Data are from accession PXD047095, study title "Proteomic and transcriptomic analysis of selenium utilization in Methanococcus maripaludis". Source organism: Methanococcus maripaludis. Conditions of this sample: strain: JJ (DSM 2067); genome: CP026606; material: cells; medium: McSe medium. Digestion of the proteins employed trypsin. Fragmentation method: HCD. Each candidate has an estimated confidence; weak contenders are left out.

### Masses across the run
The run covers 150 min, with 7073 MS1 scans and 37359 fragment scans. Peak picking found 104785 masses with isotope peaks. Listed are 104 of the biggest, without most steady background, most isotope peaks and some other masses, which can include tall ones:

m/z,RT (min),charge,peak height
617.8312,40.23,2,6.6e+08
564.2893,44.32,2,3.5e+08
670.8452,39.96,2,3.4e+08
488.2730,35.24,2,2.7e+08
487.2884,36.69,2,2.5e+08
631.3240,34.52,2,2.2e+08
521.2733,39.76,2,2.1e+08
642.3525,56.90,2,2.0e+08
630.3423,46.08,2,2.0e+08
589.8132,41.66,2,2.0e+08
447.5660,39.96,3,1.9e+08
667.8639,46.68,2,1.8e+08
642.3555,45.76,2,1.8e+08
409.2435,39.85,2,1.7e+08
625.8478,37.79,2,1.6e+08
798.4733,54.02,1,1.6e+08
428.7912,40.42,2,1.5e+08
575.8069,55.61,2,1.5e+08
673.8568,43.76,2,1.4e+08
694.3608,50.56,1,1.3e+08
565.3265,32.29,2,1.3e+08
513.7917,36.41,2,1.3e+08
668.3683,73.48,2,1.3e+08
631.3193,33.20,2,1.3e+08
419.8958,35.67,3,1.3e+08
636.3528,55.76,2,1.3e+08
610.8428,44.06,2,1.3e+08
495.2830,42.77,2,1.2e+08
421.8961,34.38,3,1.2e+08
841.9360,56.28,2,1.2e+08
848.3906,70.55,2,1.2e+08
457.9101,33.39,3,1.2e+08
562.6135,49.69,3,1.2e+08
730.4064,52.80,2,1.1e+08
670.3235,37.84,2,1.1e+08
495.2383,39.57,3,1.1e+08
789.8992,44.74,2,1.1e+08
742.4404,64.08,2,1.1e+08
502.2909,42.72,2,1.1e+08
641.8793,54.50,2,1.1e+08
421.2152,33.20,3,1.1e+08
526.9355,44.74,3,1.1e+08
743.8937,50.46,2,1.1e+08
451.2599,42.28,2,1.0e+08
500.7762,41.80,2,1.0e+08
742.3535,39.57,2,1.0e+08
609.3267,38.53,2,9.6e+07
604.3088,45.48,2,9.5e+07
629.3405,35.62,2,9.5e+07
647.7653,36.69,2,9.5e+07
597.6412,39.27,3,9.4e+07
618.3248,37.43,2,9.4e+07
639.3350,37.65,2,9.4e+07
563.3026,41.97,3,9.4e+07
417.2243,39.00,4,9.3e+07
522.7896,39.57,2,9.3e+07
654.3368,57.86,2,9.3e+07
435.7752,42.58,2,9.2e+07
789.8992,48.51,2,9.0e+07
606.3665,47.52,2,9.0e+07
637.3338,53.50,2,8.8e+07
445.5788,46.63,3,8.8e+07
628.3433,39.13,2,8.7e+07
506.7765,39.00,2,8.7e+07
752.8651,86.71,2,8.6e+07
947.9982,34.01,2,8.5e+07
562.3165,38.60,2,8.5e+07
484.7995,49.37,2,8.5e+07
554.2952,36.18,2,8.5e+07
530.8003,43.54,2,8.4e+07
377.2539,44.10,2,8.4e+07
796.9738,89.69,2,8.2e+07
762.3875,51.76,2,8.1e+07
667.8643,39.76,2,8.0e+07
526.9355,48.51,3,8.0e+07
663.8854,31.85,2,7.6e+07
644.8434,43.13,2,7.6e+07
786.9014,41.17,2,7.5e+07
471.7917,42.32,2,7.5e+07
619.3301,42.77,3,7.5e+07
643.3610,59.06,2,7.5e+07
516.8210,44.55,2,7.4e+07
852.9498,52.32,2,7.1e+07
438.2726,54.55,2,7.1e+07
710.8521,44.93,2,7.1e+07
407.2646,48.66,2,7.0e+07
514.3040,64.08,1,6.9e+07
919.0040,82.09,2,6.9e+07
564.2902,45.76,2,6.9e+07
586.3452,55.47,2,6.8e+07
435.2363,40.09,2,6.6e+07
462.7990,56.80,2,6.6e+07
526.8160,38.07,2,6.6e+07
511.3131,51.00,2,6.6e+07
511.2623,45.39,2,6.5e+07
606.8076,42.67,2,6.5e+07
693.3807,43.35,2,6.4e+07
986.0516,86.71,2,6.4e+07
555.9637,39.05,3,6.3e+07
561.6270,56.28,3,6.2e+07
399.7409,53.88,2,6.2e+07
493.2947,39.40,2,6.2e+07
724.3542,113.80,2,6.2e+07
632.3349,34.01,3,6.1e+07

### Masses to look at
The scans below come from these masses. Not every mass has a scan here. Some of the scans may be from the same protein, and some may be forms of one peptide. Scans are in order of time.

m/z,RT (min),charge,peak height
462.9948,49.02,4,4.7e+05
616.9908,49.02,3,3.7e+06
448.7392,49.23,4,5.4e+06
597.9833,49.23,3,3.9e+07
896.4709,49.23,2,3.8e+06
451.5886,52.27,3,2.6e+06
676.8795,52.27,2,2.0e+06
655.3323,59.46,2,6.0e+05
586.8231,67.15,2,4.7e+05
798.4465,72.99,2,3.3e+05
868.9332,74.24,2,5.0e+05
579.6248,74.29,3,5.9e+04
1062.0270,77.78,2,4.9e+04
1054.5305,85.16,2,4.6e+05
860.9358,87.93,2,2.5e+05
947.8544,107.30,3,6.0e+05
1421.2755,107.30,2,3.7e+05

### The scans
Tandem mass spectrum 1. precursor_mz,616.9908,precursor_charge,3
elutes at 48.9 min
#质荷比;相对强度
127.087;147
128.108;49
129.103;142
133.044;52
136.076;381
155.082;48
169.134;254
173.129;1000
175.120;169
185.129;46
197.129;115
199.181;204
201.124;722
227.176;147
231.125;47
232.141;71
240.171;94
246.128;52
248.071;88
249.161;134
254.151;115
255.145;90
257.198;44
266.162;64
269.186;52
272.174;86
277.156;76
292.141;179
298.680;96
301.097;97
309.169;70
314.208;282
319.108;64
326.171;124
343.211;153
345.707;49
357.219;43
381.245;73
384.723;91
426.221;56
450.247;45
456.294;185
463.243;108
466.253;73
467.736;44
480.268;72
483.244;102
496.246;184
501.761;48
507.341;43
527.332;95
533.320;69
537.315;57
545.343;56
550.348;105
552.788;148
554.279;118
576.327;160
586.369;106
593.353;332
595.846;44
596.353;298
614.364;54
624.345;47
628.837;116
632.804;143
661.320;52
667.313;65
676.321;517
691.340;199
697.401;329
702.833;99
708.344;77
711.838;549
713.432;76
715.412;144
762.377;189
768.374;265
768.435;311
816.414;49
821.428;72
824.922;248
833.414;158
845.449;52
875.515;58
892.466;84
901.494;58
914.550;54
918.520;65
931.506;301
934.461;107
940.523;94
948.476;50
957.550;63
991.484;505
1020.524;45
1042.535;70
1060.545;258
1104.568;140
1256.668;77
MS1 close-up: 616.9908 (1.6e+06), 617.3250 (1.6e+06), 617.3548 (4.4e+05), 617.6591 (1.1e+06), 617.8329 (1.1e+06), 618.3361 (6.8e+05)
Leading candidate: TVLLASC(cam)IGTAAHAGH(cam)GR
How sure: 0.90
Peaks accounted for: 175.120 is y1, 232.141 is y2, 426.221 is y3, 483.244 is y4, 554.279 is y5, 691.340 is y6, 762.377 is y7, 833.414 is y8, 934.461 is y9, 467.736 is y9(2+), 991.484 is y10, 496.246 is y10(2+), 1104.568 is y11, 552.788 is y11(2+), 632.804 is y12(2+), 676.321 is y13(2+), 711.838 is y14(2+), 768.374 is y15(2+), 824.922 is y16(2+), 201.124 is b2, 314.208 is b3, 667.313 is y13-H2O(2+), 702.833 is y14-H2O(2+), 816.414 is y16-NH3(2+), 173.129 is a2, 185.129 is LA internal, 199.181 is LL-CO internal, 227.176 is LL internal, 248.071 is SC(cam) internal, 301.097 is ASC(cam)-H2O internal, 319.108 is ASC(cam) internal, 133.044 is imm. C(cam)

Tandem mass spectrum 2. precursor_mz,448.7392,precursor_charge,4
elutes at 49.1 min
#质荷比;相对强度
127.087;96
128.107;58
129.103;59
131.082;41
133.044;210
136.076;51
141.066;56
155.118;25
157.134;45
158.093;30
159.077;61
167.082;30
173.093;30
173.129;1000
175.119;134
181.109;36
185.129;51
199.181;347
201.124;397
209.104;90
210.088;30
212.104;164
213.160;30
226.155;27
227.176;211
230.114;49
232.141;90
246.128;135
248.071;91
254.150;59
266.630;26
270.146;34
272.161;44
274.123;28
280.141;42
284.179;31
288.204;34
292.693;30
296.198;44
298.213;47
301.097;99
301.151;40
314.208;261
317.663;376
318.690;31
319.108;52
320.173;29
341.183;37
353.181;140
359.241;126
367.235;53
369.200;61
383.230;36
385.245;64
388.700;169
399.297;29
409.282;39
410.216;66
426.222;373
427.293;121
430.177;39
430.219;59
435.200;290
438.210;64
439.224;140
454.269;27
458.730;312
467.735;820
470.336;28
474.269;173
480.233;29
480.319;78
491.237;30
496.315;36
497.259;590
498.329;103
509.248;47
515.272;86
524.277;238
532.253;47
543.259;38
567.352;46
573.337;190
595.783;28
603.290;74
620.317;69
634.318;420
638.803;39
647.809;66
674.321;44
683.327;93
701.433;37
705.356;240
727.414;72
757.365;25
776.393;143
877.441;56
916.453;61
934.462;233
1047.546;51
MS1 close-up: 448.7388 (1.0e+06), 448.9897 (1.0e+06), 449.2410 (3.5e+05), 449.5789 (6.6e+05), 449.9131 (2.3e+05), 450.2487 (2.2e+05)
Compared with scan 1, the neutral mass is about 57.02 Da lighter. Recurring here: that scan's b2, b3, y1 and y2. Moved by the same mass: that scan's y3 to 369.200, y4 to 426.222, y5 to 497.259, y6 to 634.318, y7 to 705.356.
Leading candidate: TVLLASC(cam)IGTAAHAGHGR
How sure: 0.99
Peaks accounted for: 175.119 is y1, 232.141 is y2, 369.200 is y3, 426.222 is y4, 497.259 is y5, 634.318 is y6, 317.663 is y6(2+), 705.356 is y7, 353.181 is y7(2+), 776.393 is y8, 388.700 is y8(2+), 877.441 is y9, 439.224 is y9(2+), 934.462 is y10, 467.735 is y10(2+), 1047.546 is y11, 524.277 is y11(2+), 647.809 is y13(2+), 683.327 is y14(2+), 201.124 is b2, 314.208 is b3, 427.293 is b4, 498.329 is b5, 158.093 is y1-NH3, 480.233 is y5-NH3, 430.219 is y9-H2O(2+), 916.453 is y10-H2O, 458.730 is y10-H2O(2+), 515.272 is y11-H2O(2+), 595.783 is y12-NH3(2+), 638.803 is y13-H2O(2+), 674.321 is y14-H2O(2+), 296.198 is b3-H2O, 409.282 is b4-H2O, 480.319 is b5-H2O, 567.352 is b6-H2O, 173.129 is a2, 399.297 is a4, 470.336 is a5, 131.082 is AS-CO internal, 141.066 is AS-H2O internal, 157.134 is LA-CO internal, 159.077 is AS internal, 173.093 is TA internal, 181.109 is AH-CO internal, 185.129 is LA internal, 199.181 is LL-CO internal, 209.104 is AH internal, 212.104 is GTA-H2O internal, 213.160 is VL internal, 227.176 is LL internal, 230.114 is GTA internal, 246.128 is C(cam)I-CO internal, 248.071 is SC(cam) internal, 254.150 is LAS-H2O internal, 272.161 is LAS internal, 274.123 is C(cam)I internal, 280.141 is AAH internal, 298.213 is LLA internal, 301.097 is ASC(cam)-H2O internal, 301.151 is GTAA internal, 319.108 is ASC(cam) internal, 385.245 is LLAS internal, 133.044 is imm. C(cam)

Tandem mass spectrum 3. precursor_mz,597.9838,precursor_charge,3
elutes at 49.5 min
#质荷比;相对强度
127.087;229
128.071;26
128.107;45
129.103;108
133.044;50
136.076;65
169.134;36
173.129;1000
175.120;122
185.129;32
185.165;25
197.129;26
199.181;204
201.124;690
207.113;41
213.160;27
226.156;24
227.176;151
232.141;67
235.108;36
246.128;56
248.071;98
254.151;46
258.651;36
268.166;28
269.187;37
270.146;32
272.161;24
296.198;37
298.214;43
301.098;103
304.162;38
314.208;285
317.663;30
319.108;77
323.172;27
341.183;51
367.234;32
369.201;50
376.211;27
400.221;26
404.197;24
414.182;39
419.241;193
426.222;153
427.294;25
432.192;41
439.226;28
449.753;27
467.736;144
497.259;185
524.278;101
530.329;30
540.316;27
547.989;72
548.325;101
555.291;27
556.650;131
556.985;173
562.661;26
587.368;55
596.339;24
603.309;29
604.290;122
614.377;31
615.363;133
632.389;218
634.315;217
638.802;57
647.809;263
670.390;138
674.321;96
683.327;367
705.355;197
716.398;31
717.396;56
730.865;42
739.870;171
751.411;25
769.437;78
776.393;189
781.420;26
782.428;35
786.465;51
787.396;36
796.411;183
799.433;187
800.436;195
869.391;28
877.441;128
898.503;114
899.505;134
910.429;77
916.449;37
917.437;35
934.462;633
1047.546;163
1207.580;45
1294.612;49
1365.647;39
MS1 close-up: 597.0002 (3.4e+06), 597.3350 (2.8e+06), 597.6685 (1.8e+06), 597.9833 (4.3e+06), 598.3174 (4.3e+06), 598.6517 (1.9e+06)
Same neutral mass as scan 2, at another charge and at about the same time. Shared peaks include scan 2's y9, y9(2+), y10, y10(2+), y11, y11(2+), y13(2+) and y14(2+).
Leading candidate: TVLLASC(cam)IGTAAHAGHGR
How sure: 0.99
Peaks accounted for: 175.120 is y1, 232.141 is y2, 369.201 is y3, 426.222 is y4, 497.259 is y5, 634.315 is y6, 317.663 is y6(2+), 705.355 is y7, 776.393 is y8, 877.441 is y9, 439.226 is y9(2+), 934.462 is y10, 467.736 is y10(2+), 1047.546 is y11, 524.278 is y11(2+), 1207.580 is y12, 604.290 is y12(2+), 1294.612 is y13, 647.809 is y13(2+), 1365.647 is y14, 683.327 is y14(2+), 739.870 is y15(2+), 796.411 is y16(2+), 201.124 is b2, 314.208 is b3, 427.294 is b4, 916.449 is y10-H2O, 917.437 is y10-NH3, 638.802 is y13-H2O(2+), 674.321 is y14-H2O(2+), 730.865 is y15-H2O(2+), 296.198 is b3-H2O, 173.129 is a2, 185.129 is LA internal, 185.165 is VL-CO internal, 199.181 is LL-CO internal, 213.160 is VL internal, 227.176 is LL internal, 248.071 is SC(cam) internal, 254.151 is LAS-H2O internal, 272.161 is LAS internal, 298.214 is LLA internal, 301.098 is ASC(cam)-H2O internal, 319.108 is ASC(cam) internal, 432.192 is LASC(cam) internal, 133.044 is imm. C(cam)

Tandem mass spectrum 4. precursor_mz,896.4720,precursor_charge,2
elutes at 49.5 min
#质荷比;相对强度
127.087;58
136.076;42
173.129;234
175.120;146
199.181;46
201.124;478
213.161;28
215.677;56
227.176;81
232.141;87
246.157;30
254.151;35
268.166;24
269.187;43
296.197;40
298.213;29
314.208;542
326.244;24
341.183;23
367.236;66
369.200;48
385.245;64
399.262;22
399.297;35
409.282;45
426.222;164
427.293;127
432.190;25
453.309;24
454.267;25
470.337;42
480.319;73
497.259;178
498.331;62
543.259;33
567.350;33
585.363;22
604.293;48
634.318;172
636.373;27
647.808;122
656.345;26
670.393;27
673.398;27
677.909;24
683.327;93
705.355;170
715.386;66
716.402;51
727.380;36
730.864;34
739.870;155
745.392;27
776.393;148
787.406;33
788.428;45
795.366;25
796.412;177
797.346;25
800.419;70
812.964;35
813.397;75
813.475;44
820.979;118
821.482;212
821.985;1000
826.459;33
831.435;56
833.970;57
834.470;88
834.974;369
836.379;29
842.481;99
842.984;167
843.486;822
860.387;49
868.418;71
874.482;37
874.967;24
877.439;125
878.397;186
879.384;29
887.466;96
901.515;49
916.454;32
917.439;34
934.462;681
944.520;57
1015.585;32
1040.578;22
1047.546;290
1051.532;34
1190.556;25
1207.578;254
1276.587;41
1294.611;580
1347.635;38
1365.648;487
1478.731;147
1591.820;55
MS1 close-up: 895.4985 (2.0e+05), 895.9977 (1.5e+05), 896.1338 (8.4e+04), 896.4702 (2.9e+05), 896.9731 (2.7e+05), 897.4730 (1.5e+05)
The same neutral mass as scan 3, at another charge and at about the same time. Recurring here: scan 3's y12, y12(2+), y13, y13(2+), y14, y14(2+), y15(2+) and y16(2+).
Leading candidate: TVLLASC(cam)IGTAAHAGHGR
How sure: 0.99
Peaks accounted for: 175.120 is y1, 232.141 is y2, 369.200 is y3, 426.222 is y4, 497.259 is y5, 634.318 is y6, 705.355 is y7, 776.393 is y8, 877.439 is y9, 934.462 is y10, 1047.546 is y11, 1207.578 is y12, 604.293 is y12(2+), 1294.611 is y13, 647.808 is y13(2+), 1365.648 is y14, 683.327 is y14(2+), 1478.731 is y15, 739.870 is y15(2+), 1591.820 is y16, 796.412 is y16(2+), 201.124 is b2, 314.208 is b3, 427.293 is b4, 498.331 is b5, 585.363 is b6, 745.392 is b7, 916.454 is y10-H2O, 917.439 is y10-NH3, 1190.556 is y12-NH3, 1347.635 is y14-H2O, 730.864 is y15-H2O(2+), 787.406 is y16-H2O(2+), 296.197 is b3-H2O, 409.282 is b4-H2O, 480.319 is b5-H2O, 567.350 is b6-H2O, 727.380 is b7-H2O, 173.129 is a2, 399.297 is a4, 470.337 is a5, 887.466 is parent-H2O(2+), 199.181 is LL-CO internal, 213.161 is VL internal, 227.176 is LL internal, 298.213 is LLA internal, 326.244 is VLL internal, 385.245 is LLAS internal, 432.190 is LASC(cam) internal

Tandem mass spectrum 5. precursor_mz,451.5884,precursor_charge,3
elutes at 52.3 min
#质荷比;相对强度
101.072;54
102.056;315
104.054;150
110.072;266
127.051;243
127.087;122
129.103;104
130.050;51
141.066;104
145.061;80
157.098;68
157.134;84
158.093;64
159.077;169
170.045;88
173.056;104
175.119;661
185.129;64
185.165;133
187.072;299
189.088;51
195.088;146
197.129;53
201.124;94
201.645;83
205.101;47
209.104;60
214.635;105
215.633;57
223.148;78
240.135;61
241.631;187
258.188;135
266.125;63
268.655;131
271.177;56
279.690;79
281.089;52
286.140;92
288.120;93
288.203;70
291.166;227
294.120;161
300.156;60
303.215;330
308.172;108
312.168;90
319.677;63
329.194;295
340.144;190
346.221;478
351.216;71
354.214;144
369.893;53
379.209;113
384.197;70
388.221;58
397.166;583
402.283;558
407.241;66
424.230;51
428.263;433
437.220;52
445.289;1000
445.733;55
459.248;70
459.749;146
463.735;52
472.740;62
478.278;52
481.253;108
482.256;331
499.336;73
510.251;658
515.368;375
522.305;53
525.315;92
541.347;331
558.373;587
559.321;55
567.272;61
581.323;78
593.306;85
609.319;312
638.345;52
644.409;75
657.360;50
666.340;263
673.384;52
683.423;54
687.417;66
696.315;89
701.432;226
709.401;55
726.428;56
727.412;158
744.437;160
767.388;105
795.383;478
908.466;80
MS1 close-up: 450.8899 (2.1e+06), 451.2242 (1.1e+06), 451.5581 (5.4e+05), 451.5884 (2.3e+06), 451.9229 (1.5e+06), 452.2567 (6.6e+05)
Leading candidate: MAHGIVGELVK(carb)R
How sure: 0.90
Peaks accounted for: 175.119 is y1, 346.221 is y2, 445.289 is y3, 223.148 is y3(2+), 558.373 is y4, 279.690 is y4(2+), 687.417 is y5, 744.437 is y6, 340.144 is b3, 397.166 is b4, 510.251 is b5, 609.319 is b6, 666.340 is b7, 795.383 is b8, 908.466 is b9, 158.093 is y1-NH3, 329.194 is y2-NH3, 428.263 is y3-NH3, 214.635 is y3-NH3(2+), 541.347 is y4-NH3, 271.177 is y4-NH3(2+), 726.428 is y6-H2O, 727.412 is y6-NH3, 445.733 is b9-H2O(2+), 482.256 is a5, 581.323 is a6, 638.345 is a7, 767.388 is a8, 129.103 is VG-CO internal, 157.098 is VG internal, 159.077 is GE-CO internal, 187.072 is GE internal, 195.088 is HG internal, 209.104 is AH internal, 266.125 is AHG internal, 286.140 is VGE internal, 300.156 is GEL internal, 308.172 is HGI internal, 379.209 is AHGI internal, 407.241 is HGIV internal, 102.056 is imm. E, 104.054 is imm. M, 110.072 is imm. H

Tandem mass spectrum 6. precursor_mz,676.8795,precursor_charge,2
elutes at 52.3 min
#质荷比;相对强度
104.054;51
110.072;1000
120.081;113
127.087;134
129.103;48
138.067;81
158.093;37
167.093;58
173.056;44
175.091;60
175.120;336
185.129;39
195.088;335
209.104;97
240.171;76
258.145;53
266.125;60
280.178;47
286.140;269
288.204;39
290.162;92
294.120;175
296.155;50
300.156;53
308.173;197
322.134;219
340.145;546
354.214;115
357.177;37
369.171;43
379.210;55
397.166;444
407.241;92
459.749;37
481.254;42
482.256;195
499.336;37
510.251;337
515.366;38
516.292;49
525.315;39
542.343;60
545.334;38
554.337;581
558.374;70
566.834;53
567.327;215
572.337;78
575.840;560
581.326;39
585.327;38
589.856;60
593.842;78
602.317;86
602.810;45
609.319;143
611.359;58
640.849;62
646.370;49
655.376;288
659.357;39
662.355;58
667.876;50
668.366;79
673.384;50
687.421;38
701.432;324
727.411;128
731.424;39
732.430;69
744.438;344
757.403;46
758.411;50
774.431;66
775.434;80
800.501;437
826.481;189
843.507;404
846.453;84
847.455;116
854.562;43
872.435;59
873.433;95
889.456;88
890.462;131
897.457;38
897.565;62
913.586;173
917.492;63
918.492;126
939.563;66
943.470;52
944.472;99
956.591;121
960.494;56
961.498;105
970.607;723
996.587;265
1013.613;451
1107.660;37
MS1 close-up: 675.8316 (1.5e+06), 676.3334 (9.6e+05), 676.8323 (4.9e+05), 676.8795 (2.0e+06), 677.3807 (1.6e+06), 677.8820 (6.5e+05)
The same neutral mass as scan 5, in a different charge state and at about the same time. Shared peaks include that scan's b3, b4, b5, b6, y1, y4, y5 and y6.
Leading candidate: MAHGIVGELVK(carb)R
How sure: 0.80
Peaks accounted for: 175.120 is y1, 558.374 is y4, 687.421 is y5, 744.438 is y6, 843.507 is y7, 956.591 is y8, 1013.613 is y9, 575.840 is y10(2+), 611.359 is y11(2+), 340.145 is b3, 397.166 is b4, 510.251 is b5, 609.319 is b6, 158.093 is y1-NH3, 727.411 is y6-NH3, 826.481 is y7-NH3, 939.563 is y8-NH3, 996.587 is y9-NH3, 566.834 is y10-H2O(2+), 567.327 is y10-NH3(2+), 322.134 is b3-H2O, 296.155 is b6-H2O(2+), 890.462 is b9-H2O, 175.091 is a2, 369.171 is a4, 482.256 is a5, 581.326 is a6, 667.876 is parent-H2O(2+), 668.366 is parent-NH3(2+), 167.093 is HG-CO internal, 195.088 is HG internal, 209.104 is AH internal, 266.125 is AHG internal, 286.140 is VGE internal, 300.156 is GEL internal, 308.173 is HGI internal, 379.210 is AHGI internal, 407.241 is HGIV internal, 104.054 is imm. M, 110.072 is imm. H

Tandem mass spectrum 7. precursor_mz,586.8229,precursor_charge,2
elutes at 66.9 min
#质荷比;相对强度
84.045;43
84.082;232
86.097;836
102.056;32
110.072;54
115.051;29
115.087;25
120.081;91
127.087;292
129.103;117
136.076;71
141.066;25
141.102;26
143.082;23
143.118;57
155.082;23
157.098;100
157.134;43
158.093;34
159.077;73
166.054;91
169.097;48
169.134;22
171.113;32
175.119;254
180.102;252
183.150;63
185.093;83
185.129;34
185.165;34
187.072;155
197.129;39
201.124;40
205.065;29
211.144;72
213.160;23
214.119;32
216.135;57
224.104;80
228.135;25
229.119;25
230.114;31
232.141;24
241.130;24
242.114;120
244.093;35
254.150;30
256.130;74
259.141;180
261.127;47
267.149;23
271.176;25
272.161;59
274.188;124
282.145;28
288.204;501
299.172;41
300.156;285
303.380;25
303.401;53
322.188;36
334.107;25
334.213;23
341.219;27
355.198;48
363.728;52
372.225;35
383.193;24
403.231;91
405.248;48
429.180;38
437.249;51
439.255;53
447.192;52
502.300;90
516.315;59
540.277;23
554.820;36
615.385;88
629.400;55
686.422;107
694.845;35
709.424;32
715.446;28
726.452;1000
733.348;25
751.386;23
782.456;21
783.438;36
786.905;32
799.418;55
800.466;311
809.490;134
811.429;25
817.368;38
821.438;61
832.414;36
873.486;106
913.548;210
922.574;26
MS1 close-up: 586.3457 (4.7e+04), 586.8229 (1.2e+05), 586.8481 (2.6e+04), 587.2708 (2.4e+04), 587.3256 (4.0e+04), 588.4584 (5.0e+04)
Leading candidate: GEIM(ox)PIIDLR
How sure: 0.99
Peaks accounted for: 175.119 is y1, 288.204 is y2, 403.231 is y3, 516.315 is y4, 629.400 is y5, 726.452 is y6, 363.728 is y6(2+), 873.486 is y7, 437.249 is y7(2+), 187.072 is b2, 300.156 is b3, 447.192 is b4, 158.093 is y1-NH3, 271.176 is y2-NH3, 709.424 is y6-NH3, 809.490 is y7-CH4SO, 405.248 is y7-CH4SO(2+), 922.574 is y8-CH4SO, 282.145 is b3-H2O, 383.193 is b4-CH4SO, 429.180 is b4-H2O, 821.438 is b8-CH4SO, 159.077 is a2, 272.161 is a3, 554.820 is parent-CH4SO(2+), 183.150 is PI-CO internal, 201.124 is ID-CO internal, 211.144 is PI internal, 229.119 is ID internal, 261.127 is IM(ox) internal, 439.255 is PIID internal, 84.045 is imm. E-H2O, 86.097 is imm. L/I, 102.056 is imm. E

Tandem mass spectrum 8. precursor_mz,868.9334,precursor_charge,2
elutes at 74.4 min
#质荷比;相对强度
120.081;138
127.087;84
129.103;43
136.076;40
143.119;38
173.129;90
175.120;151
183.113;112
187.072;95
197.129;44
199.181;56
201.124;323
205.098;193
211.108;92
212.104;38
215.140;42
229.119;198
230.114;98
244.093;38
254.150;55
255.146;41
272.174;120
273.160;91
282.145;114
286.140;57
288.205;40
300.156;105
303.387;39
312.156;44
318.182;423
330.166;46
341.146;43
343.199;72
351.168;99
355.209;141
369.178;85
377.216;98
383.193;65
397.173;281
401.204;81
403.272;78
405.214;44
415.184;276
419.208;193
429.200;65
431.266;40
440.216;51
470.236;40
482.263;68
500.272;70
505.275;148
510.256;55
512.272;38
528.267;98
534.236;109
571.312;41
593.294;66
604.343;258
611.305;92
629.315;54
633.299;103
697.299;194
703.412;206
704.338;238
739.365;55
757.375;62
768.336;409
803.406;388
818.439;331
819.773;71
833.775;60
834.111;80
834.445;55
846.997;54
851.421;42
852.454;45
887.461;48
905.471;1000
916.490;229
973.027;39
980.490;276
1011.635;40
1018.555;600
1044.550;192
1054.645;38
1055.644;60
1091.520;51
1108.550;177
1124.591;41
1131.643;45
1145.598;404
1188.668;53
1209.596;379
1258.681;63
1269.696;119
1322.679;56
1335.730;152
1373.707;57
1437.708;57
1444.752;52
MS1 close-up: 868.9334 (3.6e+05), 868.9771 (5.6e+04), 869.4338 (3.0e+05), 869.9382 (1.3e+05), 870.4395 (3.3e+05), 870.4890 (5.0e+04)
Leading candidate: EVADITQIVAYDM(ox)PR
How sure: 0.99
Peaks accounted for: 175.120 is y1, 272.174 is y2, 419.208 is y3, 534.236 is y4, 697.299 is y5, 768.336 is y6, 980.490 is y8, 1108.550 is y9, 1209.596 is y10, 1322.679 is y11, 1437.708 is y12, 229.119 is b2, 300.156 is b3, 415.184 is b4, 528.267 is b5, 629.315 is b6, 757.375 is b7, 255.146 is y2-NH3, 355.209 is y3-CH4SO, 470.236 is y4-CH4SO, 633.299 is y5-CH4SO, 704.338 is y6-CH4SO, 803.406 is y7-CH4SO, 916.490 is y8-CH4SO, 1044.550 is y9-CH4SO, 1091.520 is y9-NH3, 1145.598 is y10-CH4SO, 1258.681 is y11-CH4SO, 1373.707 is y12-CH4SO, 1444.752 is y13-CH4SO, 211.108 is b2-H2O, 282.145 is b3-H2O, 397.173 is b4-H2O, 510.256 is b5-H2O, 611.305 is b6-H2O, 739.365 is b7-H2O, 852.454 is b8-H2O, 201.124 is a2, 500.272 is a5, 286.140 is VAD internal, 312.156 is DIT-H2O internal, 330.166 is DIT internal, 343.199 is ITQ internal, 401.204 is ADIT internal, 136.076 is imm. Y

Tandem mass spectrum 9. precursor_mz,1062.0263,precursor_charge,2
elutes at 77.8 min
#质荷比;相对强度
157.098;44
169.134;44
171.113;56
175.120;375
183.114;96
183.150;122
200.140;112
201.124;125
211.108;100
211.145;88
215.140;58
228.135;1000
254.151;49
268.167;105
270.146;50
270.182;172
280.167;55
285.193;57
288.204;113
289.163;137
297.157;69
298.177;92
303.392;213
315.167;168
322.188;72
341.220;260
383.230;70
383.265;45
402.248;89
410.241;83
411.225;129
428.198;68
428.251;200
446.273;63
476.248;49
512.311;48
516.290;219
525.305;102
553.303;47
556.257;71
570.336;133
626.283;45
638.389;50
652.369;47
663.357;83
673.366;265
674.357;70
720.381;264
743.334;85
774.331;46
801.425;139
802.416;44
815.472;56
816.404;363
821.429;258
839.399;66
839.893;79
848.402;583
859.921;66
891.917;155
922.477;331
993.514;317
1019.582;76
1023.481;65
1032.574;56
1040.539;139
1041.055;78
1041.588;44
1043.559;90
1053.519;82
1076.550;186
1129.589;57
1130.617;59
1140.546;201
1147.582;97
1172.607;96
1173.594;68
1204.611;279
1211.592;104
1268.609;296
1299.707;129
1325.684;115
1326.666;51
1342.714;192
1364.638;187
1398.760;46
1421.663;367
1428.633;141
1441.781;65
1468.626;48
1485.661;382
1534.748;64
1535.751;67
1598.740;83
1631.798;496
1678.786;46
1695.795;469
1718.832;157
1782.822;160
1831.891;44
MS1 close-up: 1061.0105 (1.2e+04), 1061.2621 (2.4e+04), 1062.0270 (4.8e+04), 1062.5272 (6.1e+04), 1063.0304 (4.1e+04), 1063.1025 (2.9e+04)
Leading candidate: INISPLGC(cam)GAM(ox)ATTGFNLNR
How sure: 0.99
Peaks accounted for: 175.120 is y1, 289.163 is y2, 402.248 is y3, 516.290 is y4, 663.357 is y5, 720.381 is y6, 821.429 is y7, 922.477 is y8, 993.514 is y9, 1140.546 is y10, 1211.592 is y11, 1268.609 is y12, 1428.633 is y13, 1485.661 is y14, 743.334 is y14(2+), 1598.740 is y15, 1695.795 is y16, 848.402 is y16(2+), 1782.822 is y17, 891.917 is y17(2+), 228.135 is b2, 341.220 is b3, 428.251 is b4, 525.305 is b5, 638.389 is b6, 1076.550 is y10-CH4SO, 1147.582 is y11-CH4SO, 1204.611 is y12-CH4SO, 1364.638 is y13-CH4SO, 1421.663 is y14-CH4SO, 1468.626 is y14-NH3, 1534.748 is y15-CH4SO, 1631.798 is y16-CH4SO, 1678.786 is y16-NH3, 816.404 is y16-CH4SO(2+), 839.399 is y16-H2O(2+), 839.893 is y16-NH3(2+), 1718.832 is y17-CH4SO, 859.921 is y17-CH4SO(2+), 211.108 is b2-NH3, 410.241 is b4-H2O, 411.225 is b4-NH3, 200.140 is a2, 1053.519 is parent-NH3(2+), 171.113 is LG internal, 183.114 is IS-H2O internal, 183.150 is PL-CO internal, 201.124 is IS internal, 211.145 is PL internal, 268.167 is PLG internal, 280.167 is ISP-H2O internal, 297.157 is NIS-H2O internal, 298.177 is ISP internal, 315.167 is NIS internal, 428.198 is PLGC(cam) internal, 556.257 is PLGC(cam)GA internal, 1535.751 is y15-CH4SO 13C

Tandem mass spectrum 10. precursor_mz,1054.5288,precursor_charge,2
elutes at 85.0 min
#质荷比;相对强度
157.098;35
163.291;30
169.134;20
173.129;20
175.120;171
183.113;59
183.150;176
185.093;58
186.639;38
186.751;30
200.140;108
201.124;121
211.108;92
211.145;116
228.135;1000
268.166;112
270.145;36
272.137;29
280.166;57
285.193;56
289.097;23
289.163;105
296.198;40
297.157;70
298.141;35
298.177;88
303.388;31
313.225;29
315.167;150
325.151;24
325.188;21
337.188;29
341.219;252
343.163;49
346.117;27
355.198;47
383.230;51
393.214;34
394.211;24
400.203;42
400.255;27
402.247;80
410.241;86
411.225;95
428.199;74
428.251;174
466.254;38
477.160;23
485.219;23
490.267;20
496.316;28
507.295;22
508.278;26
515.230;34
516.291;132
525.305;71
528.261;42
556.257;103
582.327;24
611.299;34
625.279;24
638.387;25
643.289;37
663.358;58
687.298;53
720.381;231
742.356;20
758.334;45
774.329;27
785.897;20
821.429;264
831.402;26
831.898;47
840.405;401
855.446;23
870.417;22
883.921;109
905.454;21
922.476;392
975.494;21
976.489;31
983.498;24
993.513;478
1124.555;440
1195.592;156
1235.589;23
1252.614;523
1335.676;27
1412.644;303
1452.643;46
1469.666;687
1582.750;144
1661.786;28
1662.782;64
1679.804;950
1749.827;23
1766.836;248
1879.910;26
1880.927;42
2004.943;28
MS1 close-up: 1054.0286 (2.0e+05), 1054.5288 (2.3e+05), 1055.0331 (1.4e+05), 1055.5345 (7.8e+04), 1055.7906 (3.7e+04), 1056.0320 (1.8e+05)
Leading candidate: INISPLGC(cam)GAMATTGFNLNR picked at isotope +1
How sure: 0.99
Peaks accounted for: 175.120 is y1, 289.163 is y2, 402.247 is y3, 516.291 is y4, 663.358 is y5, 720.381 is y6, 821.429 is y7, 922.476 is y8, 993.513 is y9, 1124.555 is y10, 1195.592 is y11, 1252.614 is y12, 1412.644 is y13, 1469.666 is y14, 1582.750 is y15, 1679.804 is y16, 840.405 is y16(2+), 1766.836 is y17, 883.921 is y17(2+), 1879.910 is y18, 228.135 is b2, 341.219 is b3, 428.251 is b4, 525.305 is b5, 638.387 is b6, 855.446 is b8, 983.498 is b10, 272.137 is y2-NH3, 905.454 is y8-NH3, 975.494 is y9-H2O, 976.489 is y9-NH3, 1235.589 is y12-NH3, 1452.643 is y14-NH3, 1661.786 is y16-H2O, 1662.782 is y16-NH3, 831.402 is y16-H2O(2+), 831.898 is y16-NH3(2+), 211.108 is b2-NH3, 410.241 is b4-H2O, 411.225 is b4-NH3, 507.295 is b5-H2O, 508.278 is b5-NH3, 200.140 is a2, 313.225 is a3, 400.255 is a4, 157.098 is SP-CO internal, 173.129 is IS-CO internal, 183.113 is IS-H2O internal, 183.150 is PL-CO internal, 185.093 is SP internal, 201.124 is IS internal, 211.145 is PL internal, 268.166 is PLG internal, 280.166 is ISP-H2O internal, 289.097 is C(cam)GA internal, 297.157 is NIS-H2O internal, 298.177 is ISP internal, 315.167 is NIS internal, 346.117 is GC(cam)GA internal, 355.198 is SPLG internal, 428.199 is PLGC(cam) internal, 485.219 is PLGC(cam)G internal, 556.257 is PLGC(cam)GA internal, 1880.927 is y18 13C

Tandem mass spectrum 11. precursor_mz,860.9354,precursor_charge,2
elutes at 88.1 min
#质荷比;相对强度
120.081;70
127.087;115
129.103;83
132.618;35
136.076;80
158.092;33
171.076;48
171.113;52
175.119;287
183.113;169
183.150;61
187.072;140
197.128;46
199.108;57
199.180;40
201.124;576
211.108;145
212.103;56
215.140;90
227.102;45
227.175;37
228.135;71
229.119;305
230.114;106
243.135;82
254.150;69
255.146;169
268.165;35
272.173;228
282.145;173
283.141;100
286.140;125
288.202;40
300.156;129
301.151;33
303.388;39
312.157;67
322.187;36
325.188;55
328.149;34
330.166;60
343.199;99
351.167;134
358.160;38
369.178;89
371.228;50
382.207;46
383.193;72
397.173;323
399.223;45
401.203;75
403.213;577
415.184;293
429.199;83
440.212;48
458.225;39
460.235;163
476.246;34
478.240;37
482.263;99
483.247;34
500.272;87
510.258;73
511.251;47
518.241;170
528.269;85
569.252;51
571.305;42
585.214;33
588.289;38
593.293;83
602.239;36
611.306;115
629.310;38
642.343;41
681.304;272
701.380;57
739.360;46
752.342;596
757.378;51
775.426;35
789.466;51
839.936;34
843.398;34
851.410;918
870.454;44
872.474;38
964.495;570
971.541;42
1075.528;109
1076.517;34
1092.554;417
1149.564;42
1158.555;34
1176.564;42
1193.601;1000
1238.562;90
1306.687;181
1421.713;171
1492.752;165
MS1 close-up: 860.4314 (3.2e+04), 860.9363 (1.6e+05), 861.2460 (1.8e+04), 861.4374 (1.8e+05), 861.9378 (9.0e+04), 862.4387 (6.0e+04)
Relative to scan 8, the neutral mass is about 16.00 Da lighter. Recurring here: that scan's b2, b3, b4, b5, b6, b7, y1 and y2. Moved by the same mass: that scan's y3 to 403.213, y4 to 518.241, y5 to 681.304, y6 to 752.342, y8 to 964.495.
Leading candidate: EVADITQIVAYDMPR
How sure: 0.99
Peaks accounted for: 175.119 is y1, 272.173 is y2, 403.213 is y3, 518.241 is y4, 681.304 is y5, 752.342 is y6, 851.410 is y7, 964.495 is y8, 1092.554 is y9, 1193.601 is y10, 1306.687 is y11, 1421.713 is y12, 1492.752 is y13, 229.119 is b2, 300.156 is b3, 415.184 is b4, 528.269 is b5, 629.310 is b6, 757.378 is b7, 870.454 is b8, 158.092 is y1-NH3, 255.146 is y2-NH3, 1075.528 is y9-NH3, 211.108 is b2-H2O, 282.145 is b3-H2O, 397.173 is b4-H2O, 510.258 is b5-H2O, 611.306 is b6-H2O, 739.360 is b7-H2O, 201.124 is a2, 500.272 is a5, 171.113 is VA internal, 187.072 is AD internal, 197.128 is IT-H2O internal, 212.103 is TQ-H2O internal, 215.140 is IT internal, 230.114 is TQ internal, 286.140 is VAD internal, 312.157 is DIT-H2O internal, 325.188 is ITQ-H2O internal, 330.166 is DIT internal, 343.199 is ITQ internal, 399.223 is VADI internal, 401.203 is ADIT internal, 458.225 is DITQ internal, 136.076 is imm. Y

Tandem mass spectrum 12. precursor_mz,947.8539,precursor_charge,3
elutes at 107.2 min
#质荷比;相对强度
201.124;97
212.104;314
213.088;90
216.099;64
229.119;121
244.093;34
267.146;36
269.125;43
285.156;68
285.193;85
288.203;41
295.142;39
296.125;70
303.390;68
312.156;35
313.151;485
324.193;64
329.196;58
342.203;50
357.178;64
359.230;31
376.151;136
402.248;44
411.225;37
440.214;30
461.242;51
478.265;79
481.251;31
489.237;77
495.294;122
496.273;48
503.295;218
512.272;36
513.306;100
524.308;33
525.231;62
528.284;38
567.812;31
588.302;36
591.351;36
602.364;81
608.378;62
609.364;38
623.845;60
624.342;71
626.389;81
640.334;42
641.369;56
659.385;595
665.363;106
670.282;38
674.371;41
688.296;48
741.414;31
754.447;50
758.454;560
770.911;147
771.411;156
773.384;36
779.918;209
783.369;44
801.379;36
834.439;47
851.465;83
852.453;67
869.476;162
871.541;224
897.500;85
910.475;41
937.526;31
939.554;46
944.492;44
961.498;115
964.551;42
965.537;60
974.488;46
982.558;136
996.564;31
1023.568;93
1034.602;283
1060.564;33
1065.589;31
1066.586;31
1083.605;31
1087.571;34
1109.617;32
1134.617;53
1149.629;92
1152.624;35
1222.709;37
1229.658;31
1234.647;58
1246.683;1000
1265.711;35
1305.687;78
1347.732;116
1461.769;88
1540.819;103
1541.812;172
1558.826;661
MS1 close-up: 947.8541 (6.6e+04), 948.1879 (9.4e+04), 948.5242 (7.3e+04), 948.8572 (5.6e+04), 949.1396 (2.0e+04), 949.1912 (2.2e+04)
Leading candidate: EVLK(carb)LQDITSIPNTPDYIVGVTNIR
How sure: 0.90
Peaks accounted for: 288.203 is y2, 402.248 is y3, 503.295 is y4, 602.364 is y5, 659.385 is y6, 758.454 is y7, 871.541 is y8, 1034.602 is y9, 1149.629 is y10, 1246.683 is y11, 623.845 is y11(2+), 1347.732 is y12, 674.371 is y12(2+), 1461.769 is y13, 1558.826 is y14, 779.918 is y14(2+), 229.119 is b2, 342.203 is b3, 513.306 is b4, 626.389 is b5, 754.447 is b6, 869.476 is b7, 982.558 is b8, 1083.605 is b9, 641.369 is y6-H2O, 1229.658 is y11-NH3, 665.363 is y12-H2O(2+), 1540.819 is y14-H2O, 1541.812 is y14-NH3, 770.911 is y14-H2O(2+), 771.411 is y14-NH3(2+), 324.193 is b3-H2O, 495.294 is b4-H2O, 608.378 is b5-H2O, 609.364 is b5-NH3, 851.465 is b7-H2O, 852.453 is b7-NH3, 964.551 is b8-H2O, 965.537 is b8-NH3, 1065.589 is b9-H2O, 1066.586 is b9-NH3, 1152.624 is b10-H2O, 1265.711 is b11-H2O, 201.124 is a2, 212.104 is PN internal, 213.088 is PD internal, 216.099 is NT internal, 244.093 is QD internal, 285.193 is LK(carb) internal, 295.142 is PNT-H2O internal, 313.151 is PNT internal, 357.178 is LQD internal, 376.151 is PDY internal, 489.237 is PDYI internal, 525.231 is PNTPD internal, 588.302 is PDYIV internal, 688.296 is PNTPDY internal, 624.342 is y11(2+) 13C

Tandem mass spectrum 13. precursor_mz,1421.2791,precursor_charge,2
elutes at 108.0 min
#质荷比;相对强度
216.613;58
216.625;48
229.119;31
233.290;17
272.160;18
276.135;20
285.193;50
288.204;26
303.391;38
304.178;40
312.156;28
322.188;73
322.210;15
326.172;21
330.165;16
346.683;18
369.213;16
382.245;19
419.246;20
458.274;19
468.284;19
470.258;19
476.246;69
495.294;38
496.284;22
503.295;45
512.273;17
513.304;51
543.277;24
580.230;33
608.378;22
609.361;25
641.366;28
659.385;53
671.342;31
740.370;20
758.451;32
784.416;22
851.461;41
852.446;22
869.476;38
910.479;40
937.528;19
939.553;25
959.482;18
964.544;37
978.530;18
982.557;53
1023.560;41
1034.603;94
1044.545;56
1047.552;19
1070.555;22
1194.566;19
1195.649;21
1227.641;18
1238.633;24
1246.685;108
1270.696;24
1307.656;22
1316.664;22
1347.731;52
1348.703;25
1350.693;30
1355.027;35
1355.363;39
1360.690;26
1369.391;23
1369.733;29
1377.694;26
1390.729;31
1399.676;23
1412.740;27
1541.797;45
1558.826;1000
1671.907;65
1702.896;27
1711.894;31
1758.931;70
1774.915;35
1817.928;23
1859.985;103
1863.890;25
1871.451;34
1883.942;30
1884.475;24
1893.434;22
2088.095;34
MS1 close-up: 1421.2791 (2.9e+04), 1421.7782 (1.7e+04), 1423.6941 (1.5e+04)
The same neutral mass as scan 12, in a different charge state. Shared peaks include that scan's y2, y4, y6, y7, y9, y11, y12 and y14.
Leading candidate: EVLK(carb)LQDITSIPNTPDYIVGVTNIR
How sure: 0.90
Peaks accounted for: 288.204 is y2, 503.295 is y4, 659.385 is y6, 758.451 is y7, 1034.603 is y9, 1246.685 is y11, 1347.731 is y12, 1558.826 is y14, 1671.907 is y15, 1758.931 is y16, 1859.985 is y17, 2088.095 is y19, 1044.545 is y19(2+), 229.119 is b2, 513.304 is b4, 869.476 is b7, 982.557 is b8, 1541.797 is y14-NH3, 978.530 is y18-NH3(2+), 495.294 is b4-H2O, 496.284 is b4-NH3, 608.378 is b5-H2O, 609.361 is b5-NH3, 851.461 is b7-H2O, 852.446 is b7-NH3, 964.544 is b8-H2O, 285.193 is LK(carb) internal, 312.156 is DIT-H2O internal, 330.165 is DIT internal, 470.258 is LQDI internal

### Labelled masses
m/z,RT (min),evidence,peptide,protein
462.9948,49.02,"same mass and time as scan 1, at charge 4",TVLLASC(cam)IGTAAHAGH(cam)GR,cdhA
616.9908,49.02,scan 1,TVLLASC(cam)IGTAAHAGH(cam)GR,cdhA
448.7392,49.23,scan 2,TVLLASC(cam)IGTAAHAGHGR,cdhA
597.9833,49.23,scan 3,TVLLASC(cam)IGTAAHAGHGR,cdhA
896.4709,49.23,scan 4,TVLLASC(cam)IGTAAHAGHGR,cdhA
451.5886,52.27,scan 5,MAHGIVGELVK(carb)R,argH
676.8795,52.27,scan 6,MAHGIVGELVK(carb)R (uncertain),"argH, if the peptide is right"
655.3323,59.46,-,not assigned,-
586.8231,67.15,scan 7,GEIM(ox)PIIDLR,Purine-binding chemotaxis protein CheW (A0A7J9NNR7)
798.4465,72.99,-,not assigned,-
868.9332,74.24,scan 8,EVADITQIVAYDM(ox)PR,cdhA
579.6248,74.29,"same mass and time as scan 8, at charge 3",EVADITQIVAYDM(ox)PR,cdhA
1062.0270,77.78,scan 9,INISPLGC(cam)GAM(ox)ATTGFNLNR,argH
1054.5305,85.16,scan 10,INISPLGC(cam)GAMATTGFNLNR picked at isotope +1,argH
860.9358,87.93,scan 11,EVADITQIVAYDMPR,cdhA
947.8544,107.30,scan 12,EVLK(carb)LQDITSIPNTPDYIVGVTNIR,Purine-binding chemotaxis protein CheW (A0A7J9NNR7)
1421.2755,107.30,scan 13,EVLK(carb)LQDITSIPNTPDYIVGVTNIR,Purine-binding chemotaxis protein CheW (A0A7J9NNR7)

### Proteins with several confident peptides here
- Scans 1, 2, 3, 4, 8 and 11: 2 peptides of Acetyl-CoA decarbonylase/synthase complex subunit alpha (cdhA, A0A2L1C7U5). These scans cover residues 103-120 and 208-222 of its 780 residues.
- Scans 5, 9 and 10: 2 peptides of Argininosuccinate lyase (argH, O74026). These scans cover residues 190-209 and 384-395 of its 481 residues. Scan 6 may belong here too.
- Scans 7, 12 and 13: 2 peptides of Purine-binding chemotaxis protein CheW (HNP85_000629, A0A7J9NNR7). These scans cover residues 26-60 of its 147 residues.